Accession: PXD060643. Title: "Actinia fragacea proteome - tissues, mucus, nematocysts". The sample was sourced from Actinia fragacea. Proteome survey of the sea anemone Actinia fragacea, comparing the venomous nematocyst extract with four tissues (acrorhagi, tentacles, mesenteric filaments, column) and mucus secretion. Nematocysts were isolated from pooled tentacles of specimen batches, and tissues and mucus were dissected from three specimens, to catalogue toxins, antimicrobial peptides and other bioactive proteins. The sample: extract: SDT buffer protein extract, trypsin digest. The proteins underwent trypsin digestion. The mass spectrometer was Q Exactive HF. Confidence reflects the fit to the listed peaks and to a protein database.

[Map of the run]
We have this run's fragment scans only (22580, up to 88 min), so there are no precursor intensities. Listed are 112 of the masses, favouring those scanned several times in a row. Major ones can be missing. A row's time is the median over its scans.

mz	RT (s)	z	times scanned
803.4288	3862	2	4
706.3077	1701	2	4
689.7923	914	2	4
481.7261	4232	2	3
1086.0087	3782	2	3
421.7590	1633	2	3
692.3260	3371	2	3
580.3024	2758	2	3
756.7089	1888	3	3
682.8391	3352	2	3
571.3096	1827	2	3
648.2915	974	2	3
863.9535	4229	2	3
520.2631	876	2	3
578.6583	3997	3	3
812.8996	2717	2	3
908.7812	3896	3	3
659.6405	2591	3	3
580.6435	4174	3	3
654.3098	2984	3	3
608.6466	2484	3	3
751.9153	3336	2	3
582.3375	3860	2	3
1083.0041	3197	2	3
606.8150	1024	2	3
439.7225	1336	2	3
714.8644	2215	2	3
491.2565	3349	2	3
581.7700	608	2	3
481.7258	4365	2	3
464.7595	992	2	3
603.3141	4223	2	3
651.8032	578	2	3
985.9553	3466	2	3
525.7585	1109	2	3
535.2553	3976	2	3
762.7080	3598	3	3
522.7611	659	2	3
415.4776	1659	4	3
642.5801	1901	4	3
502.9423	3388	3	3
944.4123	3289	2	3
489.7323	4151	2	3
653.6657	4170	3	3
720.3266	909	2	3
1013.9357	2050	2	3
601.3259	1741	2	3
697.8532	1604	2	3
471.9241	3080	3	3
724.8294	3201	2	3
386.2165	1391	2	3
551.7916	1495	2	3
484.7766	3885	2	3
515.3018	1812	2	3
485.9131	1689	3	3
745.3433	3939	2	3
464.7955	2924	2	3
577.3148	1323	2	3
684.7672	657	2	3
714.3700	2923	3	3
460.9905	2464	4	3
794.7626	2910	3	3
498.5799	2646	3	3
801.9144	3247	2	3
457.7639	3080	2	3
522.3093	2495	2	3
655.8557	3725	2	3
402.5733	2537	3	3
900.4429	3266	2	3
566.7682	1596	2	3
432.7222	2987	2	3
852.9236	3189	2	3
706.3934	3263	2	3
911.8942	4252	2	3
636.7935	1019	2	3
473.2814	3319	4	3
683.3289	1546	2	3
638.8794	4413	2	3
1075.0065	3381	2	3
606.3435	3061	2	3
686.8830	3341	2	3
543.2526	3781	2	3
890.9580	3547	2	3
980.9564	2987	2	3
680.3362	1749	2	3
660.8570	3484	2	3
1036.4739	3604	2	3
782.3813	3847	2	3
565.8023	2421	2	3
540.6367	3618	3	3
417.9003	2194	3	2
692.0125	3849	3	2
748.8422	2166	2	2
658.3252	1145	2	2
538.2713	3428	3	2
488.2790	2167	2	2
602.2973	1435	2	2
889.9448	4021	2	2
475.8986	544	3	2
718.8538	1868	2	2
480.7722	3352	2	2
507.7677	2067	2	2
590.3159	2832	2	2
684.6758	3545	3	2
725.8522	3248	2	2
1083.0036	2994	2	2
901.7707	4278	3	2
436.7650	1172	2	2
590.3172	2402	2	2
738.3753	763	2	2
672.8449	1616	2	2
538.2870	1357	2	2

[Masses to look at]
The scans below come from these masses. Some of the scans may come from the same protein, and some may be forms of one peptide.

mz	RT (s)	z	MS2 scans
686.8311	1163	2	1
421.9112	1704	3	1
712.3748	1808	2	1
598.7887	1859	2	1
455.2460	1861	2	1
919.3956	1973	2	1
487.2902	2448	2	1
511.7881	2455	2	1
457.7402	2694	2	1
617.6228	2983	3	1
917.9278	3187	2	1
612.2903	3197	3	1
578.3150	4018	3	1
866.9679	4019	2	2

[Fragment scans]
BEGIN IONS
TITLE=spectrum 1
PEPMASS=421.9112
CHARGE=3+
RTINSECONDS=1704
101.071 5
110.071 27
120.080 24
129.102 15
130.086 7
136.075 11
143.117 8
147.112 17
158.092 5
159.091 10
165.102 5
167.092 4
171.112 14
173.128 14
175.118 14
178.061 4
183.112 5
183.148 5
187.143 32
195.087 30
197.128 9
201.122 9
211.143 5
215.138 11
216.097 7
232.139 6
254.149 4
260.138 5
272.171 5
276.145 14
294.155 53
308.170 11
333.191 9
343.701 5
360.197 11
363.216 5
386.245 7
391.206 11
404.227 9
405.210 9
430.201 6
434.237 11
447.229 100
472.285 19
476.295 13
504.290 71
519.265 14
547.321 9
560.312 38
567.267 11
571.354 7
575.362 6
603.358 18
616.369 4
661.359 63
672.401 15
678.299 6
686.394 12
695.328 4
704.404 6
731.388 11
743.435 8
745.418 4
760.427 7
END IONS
Top hit: HGVPLVTISQGR
Conf.: 0.99
Alternative assignments: none in contention
Protein: dihydropyrimidinase (LOC116307765, A0A6P8JAU8, Actinia tenebrosa)
Peaks accounted for:
101.07 imm(Q)
110.07 imm(H)
158.09 y1-NH3
167.09 a2
173.13 int(VT-CO)
175.12 y1
183.11 int(VT-H2O)
183.15 int(PL-CO)
187.14 int(TI-CO)
195.09 b2
197.13 int(VP)
201.12 int(VT)
211.14 int(PL)
215.14 int(TI)
216.10 int(SQ)
232.14 y2
254.15 int(GVP)
276.15 b3-H2O
294.16 b3
343.70 b7-H2O++
360.20 y3
391.21 b4
430.20 y4-NH3
447.23 y4
476.30 a5
504.29 b5
560.31 y5
575.36 a6
603.36 b6
661.36 y6
686.39 b7-H2O
704.40 b7
760.43 y7

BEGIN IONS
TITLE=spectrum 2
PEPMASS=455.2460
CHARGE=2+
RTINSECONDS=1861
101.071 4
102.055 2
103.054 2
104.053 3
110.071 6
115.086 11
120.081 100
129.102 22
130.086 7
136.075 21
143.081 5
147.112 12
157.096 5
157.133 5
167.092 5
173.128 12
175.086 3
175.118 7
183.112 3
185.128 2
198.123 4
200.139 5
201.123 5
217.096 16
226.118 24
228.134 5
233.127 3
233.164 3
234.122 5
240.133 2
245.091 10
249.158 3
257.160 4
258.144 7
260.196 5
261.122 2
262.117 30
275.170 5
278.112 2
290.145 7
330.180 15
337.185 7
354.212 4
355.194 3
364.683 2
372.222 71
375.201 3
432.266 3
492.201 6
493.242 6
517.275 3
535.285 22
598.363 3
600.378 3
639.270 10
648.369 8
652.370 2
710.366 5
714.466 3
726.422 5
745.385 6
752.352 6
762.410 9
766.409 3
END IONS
Top hit: FNIYPQK
Conf.: 0.99
Alternative assignments: none in contention
Protein: dihydropyrimidinase (LOC116307765, A0A6P8JAU8, Actinia tenebrosa)
Peaks accounted for:
101.07 imm(Q)
120.08 imm(F)
129.10 y1-H2O
130.09 y1-NH3
136.08 imm(Y)
147.11 y1
198.12 int(PQ-CO)
200.14 int(NI-CO)
226.12 int(PQ)
228.13 int(NI)
233.13 int(YP-CO)
234.12 a2
245.09 b2-NH3
257.16 y2-H2O
258.14 y2-NH3
261.12 int(YP)
262.12 b2
275.17 y2
354.21 y3-H2O
355.19 y3-NH3
372.22 y3
375.20 b3
517.28 y4-H2O
535.29 y4
648.37 y5
745.39 y6-NH3
762.41 y6

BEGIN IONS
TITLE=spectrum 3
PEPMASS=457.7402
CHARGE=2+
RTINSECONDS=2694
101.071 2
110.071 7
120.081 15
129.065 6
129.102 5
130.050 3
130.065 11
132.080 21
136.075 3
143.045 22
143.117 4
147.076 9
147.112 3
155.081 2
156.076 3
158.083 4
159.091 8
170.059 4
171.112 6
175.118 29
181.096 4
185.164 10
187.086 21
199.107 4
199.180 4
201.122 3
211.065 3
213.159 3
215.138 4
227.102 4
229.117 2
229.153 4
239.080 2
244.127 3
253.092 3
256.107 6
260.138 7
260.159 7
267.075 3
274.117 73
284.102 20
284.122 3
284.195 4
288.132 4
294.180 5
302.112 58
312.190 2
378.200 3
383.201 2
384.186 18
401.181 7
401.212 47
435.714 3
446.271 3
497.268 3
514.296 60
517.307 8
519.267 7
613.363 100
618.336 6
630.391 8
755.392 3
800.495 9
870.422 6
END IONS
Top hit: DWVLPER
Conf.: 0.90
Alternative assignments: none in contention
Protein: Reticulocalbin-3 (LOC116294963, A0A6P8HSW0, Actinia tenebrosa)
Peaks accounted for:
159.09 imm(W)
175.12 y1
185.16 int(VL-CO)
199.11 int(PE-CO)
213.16 int(VL)
227.10 int(PE)
274.12 a2
284.10 b2-H2O
302.11 b2
383.20 y3-H2O
384.19 y3-NH3
401.18 b3
401.21 y3
497.27 y4-NH3
514.30 y4
613.36 y5

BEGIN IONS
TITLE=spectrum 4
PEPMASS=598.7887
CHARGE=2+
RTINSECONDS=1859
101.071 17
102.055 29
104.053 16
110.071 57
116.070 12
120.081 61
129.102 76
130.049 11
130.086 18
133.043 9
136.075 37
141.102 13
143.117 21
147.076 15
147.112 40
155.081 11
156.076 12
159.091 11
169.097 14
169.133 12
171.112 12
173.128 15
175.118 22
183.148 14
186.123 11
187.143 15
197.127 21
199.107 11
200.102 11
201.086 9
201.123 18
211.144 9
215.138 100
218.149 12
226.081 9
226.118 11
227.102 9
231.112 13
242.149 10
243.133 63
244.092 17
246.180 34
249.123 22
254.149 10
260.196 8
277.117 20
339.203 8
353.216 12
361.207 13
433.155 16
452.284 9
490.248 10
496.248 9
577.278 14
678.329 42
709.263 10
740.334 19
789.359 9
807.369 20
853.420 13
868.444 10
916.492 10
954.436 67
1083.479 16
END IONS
Top hit: IEFETSEDVK
Conf.: 0.99
Alternative assignments: none in contention
Protein: RNA helicase (LOC116302716, A0A6P8IMB1, Actinia tenebrosa)
Peaks accounted for:
102.06 imm(E)
120.08 imm(F)
129.10 y1-H2O
130.09 y1-NH3
147.11 y1
215.14 a2
243.13 b2
246.18 y2
361.21 y3
433.16 int(TSED)
490.25 y4
577.28 y5
678.33 y6
789.36 y7-H2O
807.37 y7
954.44 y8
1083.48 y9

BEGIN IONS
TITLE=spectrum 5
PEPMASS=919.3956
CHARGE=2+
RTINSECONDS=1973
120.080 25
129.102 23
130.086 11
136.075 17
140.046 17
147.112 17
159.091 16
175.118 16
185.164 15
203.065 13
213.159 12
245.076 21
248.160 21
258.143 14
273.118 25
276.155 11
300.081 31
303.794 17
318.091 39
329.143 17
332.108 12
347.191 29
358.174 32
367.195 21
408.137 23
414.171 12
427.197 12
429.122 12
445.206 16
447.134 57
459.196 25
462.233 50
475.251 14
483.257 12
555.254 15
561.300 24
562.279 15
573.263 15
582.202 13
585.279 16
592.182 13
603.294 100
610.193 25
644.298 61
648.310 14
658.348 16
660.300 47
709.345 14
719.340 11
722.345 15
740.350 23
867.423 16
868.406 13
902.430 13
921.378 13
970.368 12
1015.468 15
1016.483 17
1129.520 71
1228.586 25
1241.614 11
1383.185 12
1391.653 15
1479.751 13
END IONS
Top hit: DSDEYVNFQHPEETK
Conf.: 0.99
Alternative assignments: none in contention
Protein: Reticulocalbin-3 (LOC116294963, A0A6P8HSW0, Actinia tenebrosa)
Peaks accounted for:
120.08 imm(F)
129.10 y1-H2O
130.09 y1-NH3
136.08 imm(Y)
147.11 y1
203.07 b2
245.08 int(DE)
248.16 y2
300.08 b3-H2O
318.09 b3
332.11 int(SDE)
408.14 int(DEY)
429.12 b4-H2O
447.13 b4
582.20 a5
585.28 y5-H2O
592.18 b5-H2O
603.29 y5
610.19 b5
722.35 y6-H2O
740.35 y6
868.41 y7
970.37 b8
1015.47 y8
1129.52 y9
1228.59 y10
1391.65 y11

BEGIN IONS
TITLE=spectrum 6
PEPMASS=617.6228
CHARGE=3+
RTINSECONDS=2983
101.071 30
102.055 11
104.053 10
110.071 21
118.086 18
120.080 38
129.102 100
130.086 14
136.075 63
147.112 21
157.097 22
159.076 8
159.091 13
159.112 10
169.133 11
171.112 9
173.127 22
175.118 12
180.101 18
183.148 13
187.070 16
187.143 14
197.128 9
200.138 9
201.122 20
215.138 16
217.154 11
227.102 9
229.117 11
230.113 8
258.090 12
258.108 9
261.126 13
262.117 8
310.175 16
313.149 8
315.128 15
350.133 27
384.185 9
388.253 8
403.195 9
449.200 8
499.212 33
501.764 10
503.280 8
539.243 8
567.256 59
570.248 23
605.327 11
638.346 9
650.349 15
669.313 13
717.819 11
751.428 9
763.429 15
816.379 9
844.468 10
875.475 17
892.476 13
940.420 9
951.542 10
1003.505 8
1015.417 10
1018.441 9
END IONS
Top hit: GVLM[+15.9949]LEDHEMIPC[+57.0215]YK
Conf.: 0.99
Alternative assignments: none in contention
Protein: dihydropyrimidinase (LOC116307765, A0A6P8JAU8, Actinia tenebrosa)
Peaks accounted for:
102.06 imm(E)
104.05 imm(M)
110.07 imm(H)
129.10 a2
130.09 y1-NH3
136.08 imm(Y)
147.11 y1
157.10 b2
310.18 y2
539.24 y8++
567.26 y4
717.82 y11++
940.42 y7

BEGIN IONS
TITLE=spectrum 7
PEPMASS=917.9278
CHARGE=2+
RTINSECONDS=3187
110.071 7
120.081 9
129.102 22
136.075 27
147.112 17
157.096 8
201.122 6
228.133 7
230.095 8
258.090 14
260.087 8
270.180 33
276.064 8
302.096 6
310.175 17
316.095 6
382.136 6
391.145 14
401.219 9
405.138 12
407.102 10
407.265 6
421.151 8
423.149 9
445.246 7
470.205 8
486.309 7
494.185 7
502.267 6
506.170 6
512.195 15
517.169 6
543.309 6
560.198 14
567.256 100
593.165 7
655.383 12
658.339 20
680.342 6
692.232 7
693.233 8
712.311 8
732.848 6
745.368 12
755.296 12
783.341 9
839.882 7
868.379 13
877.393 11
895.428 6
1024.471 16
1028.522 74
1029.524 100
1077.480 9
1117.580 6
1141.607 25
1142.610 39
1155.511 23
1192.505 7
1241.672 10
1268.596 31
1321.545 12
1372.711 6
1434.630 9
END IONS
Compared with scan 6, this peptide measures about 16.01 Da lighter. The peaks in common include that scan's b2, y1, y2 and y4.
Top hit: GVLMLEDHEMIPC[+57.0215]YK
Conf.: 0.99
Alternative assignments: none in contention
Protein: dihydropyrimidinase (LOC116307765, A0A6P8JAU8, Actinia tenebrosa)
Peaks accounted for:
110.07 imm(H)
129.10 a2
136.08 imm(Y)
147.11 y1
157.10 b2
270.18 b3
310.18 y2
382.14 int(EDH)
401.22 b4
421.15 int(PC[+57.0215]Y)
470.21 y3
567.26 y4
680.34 y5
783.34 y12++
839.88 y13++
895.43 b8
1024.47 b9
1077.48 y8
1155.51 b10
1192.51 y9
1268.60 b11
1321.55 y10
1434.63 y11

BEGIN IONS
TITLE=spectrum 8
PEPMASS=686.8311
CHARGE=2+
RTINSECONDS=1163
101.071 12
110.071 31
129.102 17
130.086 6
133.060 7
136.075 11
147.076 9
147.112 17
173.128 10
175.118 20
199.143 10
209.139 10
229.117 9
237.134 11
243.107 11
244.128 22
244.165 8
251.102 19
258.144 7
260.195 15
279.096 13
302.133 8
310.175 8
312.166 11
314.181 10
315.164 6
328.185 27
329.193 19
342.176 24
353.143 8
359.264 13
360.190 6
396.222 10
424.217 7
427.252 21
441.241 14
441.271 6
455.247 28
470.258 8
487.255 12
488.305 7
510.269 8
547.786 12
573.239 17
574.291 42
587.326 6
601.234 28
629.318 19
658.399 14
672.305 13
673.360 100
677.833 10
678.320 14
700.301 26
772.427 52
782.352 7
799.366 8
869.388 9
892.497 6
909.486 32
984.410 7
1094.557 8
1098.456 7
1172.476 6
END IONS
Top hit: DYGQHVVSGTPGR
Conf.: 0.99
Alternative assignments: none in contention
Protein: RNA helicase (LOC116302716, A0A6P8IMB1, Actinia tenebrosa)
Peaks accounted for:
101.07 imm(Q)
110.07 imm(H)
136.08 imm(Y)
175.12 y1
199.14 int(VV)
209.14 int(HV-CO)
237.13 int(HV)
244.13 int(VSG)
251.10 a2
279.10 b2
312.17 y3-NH3
329.19 y3
455.25 y9++
487.26 y5
510.27 y10-H2O++
547.79 y11++
573.24 a5
574.29 y6
601.23 b5
629.32 y12++
672.31 a6
673.36 y7
678.32 precursor-NH3++
700.30 b6
772.43 y8
799.37 b7
909.49 y9
1094.56 y11

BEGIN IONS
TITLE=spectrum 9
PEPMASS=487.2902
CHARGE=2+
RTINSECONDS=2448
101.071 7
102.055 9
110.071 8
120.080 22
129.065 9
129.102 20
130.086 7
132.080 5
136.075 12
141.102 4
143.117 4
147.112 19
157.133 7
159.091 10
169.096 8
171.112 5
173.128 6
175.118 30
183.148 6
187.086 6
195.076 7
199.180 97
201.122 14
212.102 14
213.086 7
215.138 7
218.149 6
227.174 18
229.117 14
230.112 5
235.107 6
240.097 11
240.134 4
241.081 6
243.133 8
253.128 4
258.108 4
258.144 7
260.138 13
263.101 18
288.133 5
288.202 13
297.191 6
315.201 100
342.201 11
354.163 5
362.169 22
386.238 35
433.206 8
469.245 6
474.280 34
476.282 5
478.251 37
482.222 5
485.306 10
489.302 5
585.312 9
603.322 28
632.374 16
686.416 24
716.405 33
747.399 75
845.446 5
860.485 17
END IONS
Top hit: IIDFVAPAK
Conf.: 0.99
Alternative assignments: none in contention
Protein: dihydropyrimidinase (LOC116307765, A0A6P8JAU8, Actinia tenebrosa)
Peaks accounted for:
120.08 imm(F)
129.10 y1-H2O
130.09 y1-NH3
141.10 int(AP-CO)
143.12 int(VA-CO)
147.11 y1
169.10 int(AP)
171.11 int(VA)
199.18 a2
201.12 y2-NH3
218.15 y2
227.17 b2
229.12 int(ID)
235.11 int(DF-CO)
240.13 int(APA)
263.10 int(DF)
297.19 y3-H2O
315.20 y3
342.20 b3
362.17 int(DFV)
386.24 y4
433.21 int(DFVA)
485.31 y5
632.37 y6
747.40 y7
860.49 y8

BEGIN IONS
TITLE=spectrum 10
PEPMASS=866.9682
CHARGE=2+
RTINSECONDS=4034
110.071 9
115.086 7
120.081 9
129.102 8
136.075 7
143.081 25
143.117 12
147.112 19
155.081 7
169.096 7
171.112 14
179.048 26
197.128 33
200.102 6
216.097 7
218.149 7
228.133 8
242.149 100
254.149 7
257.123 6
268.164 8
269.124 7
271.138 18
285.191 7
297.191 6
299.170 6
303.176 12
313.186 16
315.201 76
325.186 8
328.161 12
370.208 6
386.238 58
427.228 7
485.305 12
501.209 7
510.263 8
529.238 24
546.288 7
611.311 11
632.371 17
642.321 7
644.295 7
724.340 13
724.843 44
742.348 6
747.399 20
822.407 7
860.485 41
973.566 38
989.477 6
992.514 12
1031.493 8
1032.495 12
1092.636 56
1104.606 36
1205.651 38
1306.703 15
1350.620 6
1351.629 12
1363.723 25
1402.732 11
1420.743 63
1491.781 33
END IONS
Compared with scan 9, the neutral mass is about 759.36 Da heavier. Shared peaks include scan 9's y1, y2, y3, y4, y5, y6, y7 and y8.
Top hit: AAVAGGTTMIIDFVAPAK
Conf.: 0.99
Alternative assignments: none in contention
Protein: dihydropyrimidinase (LOC116307765, A0A6P8JAU8, Actinia tenebrosa)
Peaks accounted for:
115.09 a2
120.08 imm(F)
129.10 y1-H2O
143.08 b2
143.12 int(AV-CO)
147.11 y1
169.10 int(AP)
171.11 int(AV)
216.10 int(GGT)
218.15 y2
228.13 int(VAG)
242.15 b3
268.16 int(VAP)
285.19 a4
297.19 y3-H2O
299.17 int(AVAG)
313.19 b4
315.20 y3
370.21 b5
386.24 y4
427.23 b6
485.31 y5
510.26 b7-H2O
611.31 b8-H2O
632.37 y6
742.35 b9-H2O
747.40 y7
860.49 y8
973.57 y9
1104.61 y10
1205.65 y11
1306.70 y12
1363.72 y13
1402.73 y14-H2O
1420.74 y14
1491.78 y15

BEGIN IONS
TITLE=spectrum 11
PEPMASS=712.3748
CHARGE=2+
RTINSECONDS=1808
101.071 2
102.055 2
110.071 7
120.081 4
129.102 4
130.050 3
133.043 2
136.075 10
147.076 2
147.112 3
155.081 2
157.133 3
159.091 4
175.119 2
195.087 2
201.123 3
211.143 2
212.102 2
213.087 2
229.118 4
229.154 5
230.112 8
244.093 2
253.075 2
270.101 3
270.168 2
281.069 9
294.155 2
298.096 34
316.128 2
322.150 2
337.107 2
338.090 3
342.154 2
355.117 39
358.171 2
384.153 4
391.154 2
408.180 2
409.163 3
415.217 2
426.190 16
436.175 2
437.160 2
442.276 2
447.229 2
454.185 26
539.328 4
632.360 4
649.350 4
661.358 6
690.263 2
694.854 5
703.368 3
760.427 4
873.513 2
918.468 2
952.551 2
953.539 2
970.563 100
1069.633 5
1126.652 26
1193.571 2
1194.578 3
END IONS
Relative to scan 1, the neutral mass is about 160.02 Da heavier. Recurring here: that scan's y1, y4, y6 and y7. Shifted by that mass: scan 1's b2 to 355.12 (b3 here), b3 to 454.19 (b4 here).
Top hit: C[+57.0215]HGVPLVTISQGR
Conf.: 0.99
Alternative assignments: none in contention
Protein: dihydropyrimidinase (LOC116307765, A0A6P8JAU8, Actinia tenebrosa)
Peaks accounted for:
101.07 imm(Q)
110.07 imm(H)
133.04 a1
175.12 y1
195.09 int(HG)
201.12 int(VT)
211.14 int(PL)
270.10 a2
294.16 int(HGV)
298.10 b2
337.11 b3-H2O
355.12 b3
426.19 a4
436.18 b4-H2O
447.23 y4
454.19 b4
632.36 y12++
661.36 y6
703.37 precursor-H2O++
760.43 y7
873.51 y8
952.55 y9-H2O
953.54 y9-NH3
970.56 y9
1069.63 y10
1126.65 y11

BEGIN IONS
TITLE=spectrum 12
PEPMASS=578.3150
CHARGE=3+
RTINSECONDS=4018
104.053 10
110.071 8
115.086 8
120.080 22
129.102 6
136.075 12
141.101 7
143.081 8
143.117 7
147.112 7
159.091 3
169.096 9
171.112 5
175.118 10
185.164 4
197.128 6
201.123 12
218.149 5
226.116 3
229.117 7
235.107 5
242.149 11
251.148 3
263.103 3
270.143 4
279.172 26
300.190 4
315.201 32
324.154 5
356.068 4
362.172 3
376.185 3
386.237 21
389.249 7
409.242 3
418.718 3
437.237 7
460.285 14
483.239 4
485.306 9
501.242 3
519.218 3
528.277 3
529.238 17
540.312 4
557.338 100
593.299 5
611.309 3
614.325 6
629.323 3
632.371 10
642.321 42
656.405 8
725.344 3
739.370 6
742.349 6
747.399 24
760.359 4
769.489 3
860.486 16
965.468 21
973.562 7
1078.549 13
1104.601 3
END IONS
The same neutral mass as scan 10, in a different charge state and at about the same time. Recurring here: that scan's y3, y4, y5, y6, y7, y8, y9 and y10.
Top hit: AAVAGGTTMIIDFVAPAK
Conf.: 0.99
Alternative assignments: none in contention
Protein: dihydropyrimidinase (LOC116307765, A0A6P8JAU8, Actinia tenebrosa)
Peaks accounted for:
104.05 imm(M)
115.09 a2
120.08 imm(F)
129.10 y1-H2O
143.08 b2
147.11 y1
201.12 y2-NH3
218.15 y2
242.15 b3
315.20 y3
362.17 int(DFV)
376.19 int(IDF)
386.24 y4
485.31 y5
528.28 b7
611.31 b8-H2O
629.32 b8
632.37 y6
742.35 b9-H2O
747.40 y7
760.36 b9
860.49 y8
973.56 y9
1104.60 y10
Probably co-isolated: DYLHLPPEIVPATLR/3 at m/z 578.66, with y1 175.12, y3 389.25, y4 460.29, b4 529.24, y5 557.34, b5 642.32, y6 656.41, b6 739.37, y7 769.49, b8 965.47, b9 1078.55

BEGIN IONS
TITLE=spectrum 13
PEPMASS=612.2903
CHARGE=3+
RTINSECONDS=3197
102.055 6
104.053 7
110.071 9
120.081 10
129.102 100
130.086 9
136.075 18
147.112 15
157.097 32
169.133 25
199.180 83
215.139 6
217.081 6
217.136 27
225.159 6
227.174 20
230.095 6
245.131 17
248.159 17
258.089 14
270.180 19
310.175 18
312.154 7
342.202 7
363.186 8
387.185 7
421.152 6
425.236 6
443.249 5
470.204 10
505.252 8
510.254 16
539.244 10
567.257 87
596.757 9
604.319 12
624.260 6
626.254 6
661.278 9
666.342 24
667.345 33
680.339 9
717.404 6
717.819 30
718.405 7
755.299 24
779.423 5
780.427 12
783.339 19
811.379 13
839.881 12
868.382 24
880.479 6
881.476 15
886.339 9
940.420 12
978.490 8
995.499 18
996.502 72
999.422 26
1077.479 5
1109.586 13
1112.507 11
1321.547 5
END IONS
Same neutral mass as scan 7, at another charge and at about the same time. Shared peaks include scan 7's y2, y3, y4, y5, y8, y10, y12++ and y13++.
Top hit: GVLMLEDHEMIPC[+57.0215]YK
Conf.: 0.99
Alternative assignments: none in contention
Protein: dihydropyrimidinase (LOC116307765, A0A6P8JAU8, Actinia tenebrosa)
Peaks accounted for:
102.06 imm(E)
104.05 imm(M)
110.07 imm(H)
129.10 a2
130.09 y1-NH3
136.08 imm(Y)
147.11 y1
157.10 b2
217.14 int(LM-CO)
230.10 int(PC[+57.0215]-CO)
245.13 int(LM)
258.09 int(PC[+57.0215])
270.18 b3
310.18 y2
421.15 int(PC[+57.0215]Y)
470.20 y3
539.24 y8++
567.26 y4
596.76 y9++
661.28 y10++
680.34 y5
717.82 y11++
783.34 y12++
811.38 y6
839.88 y13++
940.42 y7
1077.48 y8
1321.55 y10

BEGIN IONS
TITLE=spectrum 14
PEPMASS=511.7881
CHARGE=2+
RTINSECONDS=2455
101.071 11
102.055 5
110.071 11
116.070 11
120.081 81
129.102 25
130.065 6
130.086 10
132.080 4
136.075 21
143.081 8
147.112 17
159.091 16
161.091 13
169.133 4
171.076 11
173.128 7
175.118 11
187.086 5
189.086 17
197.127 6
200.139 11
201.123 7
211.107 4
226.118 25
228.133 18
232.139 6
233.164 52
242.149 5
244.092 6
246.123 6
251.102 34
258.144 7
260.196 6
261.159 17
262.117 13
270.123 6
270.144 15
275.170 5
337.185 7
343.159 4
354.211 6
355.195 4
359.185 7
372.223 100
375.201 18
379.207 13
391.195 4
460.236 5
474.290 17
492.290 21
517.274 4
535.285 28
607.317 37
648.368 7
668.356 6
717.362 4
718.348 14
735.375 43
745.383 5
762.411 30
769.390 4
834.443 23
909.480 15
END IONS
Against scan 2, this peptide measures about 113.08 Da heavier. Shared peaks include scan 2's y1, y2, y3, y4, y5 and y6. Moved by the same mass: scan 2's b2 to 375.20 (b3 here).
Top hit: IFNIYPQK
Conf.: 0.99
Alternative assignments: none in contention
Protein: dihydropyrimidinase (LOC116307765, A0A6P8JAU8, Actinia tenebrosa)
Peaks accounted for:
101.07 imm(Q)
120.08 imm(F)
129.10 y1-H2O
130.09 y1-NH3
136.08 imm(Y)
147.11 y1
200.14 int(NI-CO)
226.12 int(PQ)
228.13 int(NI)
233.16 a2
258.14 y2-NH3
261.16 b2
262.12 int(FN)
275.17 y2
354.21 y3-H2O
355.20 y3-NH3
372.22 y3
375.20 b3
391.20 int(NIY)
517.27 y4-H2O
535.29 y4
648.37 y5
745.38 y6-NH3
762.41 y6
909.48 y7

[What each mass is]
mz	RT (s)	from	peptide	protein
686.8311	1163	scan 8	DYGQHVVSGTPGR	RNA helicase (A0A6P8IMB1)
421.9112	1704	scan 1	HGVPLVTISQGR	dihydropyrimidinase (A0A6P8JAU8)
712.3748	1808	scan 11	C[+57.0215]HGVPLVTISQGR	dihydropyrimidinase (A0A6P8JAU8)
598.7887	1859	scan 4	IEFETSEDVK	RNA helicase (A0A6P8IMB1)
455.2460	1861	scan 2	FNIYPQK	dihydropyrimidinase (A0A6P8JAU8)
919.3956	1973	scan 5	DSDEYVNFQHPEETK	Reticulocalbin-3 (A0A6P8HSW0)
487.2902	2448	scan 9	IIDFVAPAK	dihydropyrimidinase (A0A6P8JAU8)
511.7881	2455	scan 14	IFNIYPQK	dihydropyrimidinase (A0A6P8JAU8)
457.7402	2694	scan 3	DWVLPER	Reticulocalbin-3 (A0A6P8HSW0)
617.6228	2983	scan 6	GVLM[+15.9949]LEDHEMIPC[+57.0215]YK	dihydropyrimidinase (A0A6P8JAU8)
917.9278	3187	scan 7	GVLMLEDHEMIPC[+57.0215]YK	dihydropyrimidinase (A0A6P8JAU8)
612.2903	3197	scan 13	GVLMLEDHEMIPC[+57.0215]YK	dihydropyrimidinase (A0A6P8JAU8)
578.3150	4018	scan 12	AAVAGGTTMIIDFVAPAK	dihydropyrimidinase (A0A6P8JAU8)
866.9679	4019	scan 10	AAVAGGTTMIIDFVAPAK	dihydropyrimidinase (A0A6P8JAU8)

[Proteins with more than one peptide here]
- Scans 1, 2, 6, 7, 9, 10, 11, 12, 13 and 14: 7 peptides of dihydropyrimidinase (LOC116307765, A0A6P8JAU8, Actinia tenebrosa). These scans cover residues 89-106, 166-180, 385-392 and 433-445 of its 568 residues.
- Scans 3 and 5: 2 peptides of Reticulocalbin-3 (LOC116294963, A0A6P8HSW0, Actinia tenebrosa). These scans cover residues 174-188 and 255-261 of its 315 residues.
- Scans 4 and 8: 2 peptides of RNA helicase (LOC116302716, A0A6P8IMB1, Actinia tenebrosa). These scans cover residues 23-32 and 151-163 of its 408 residues.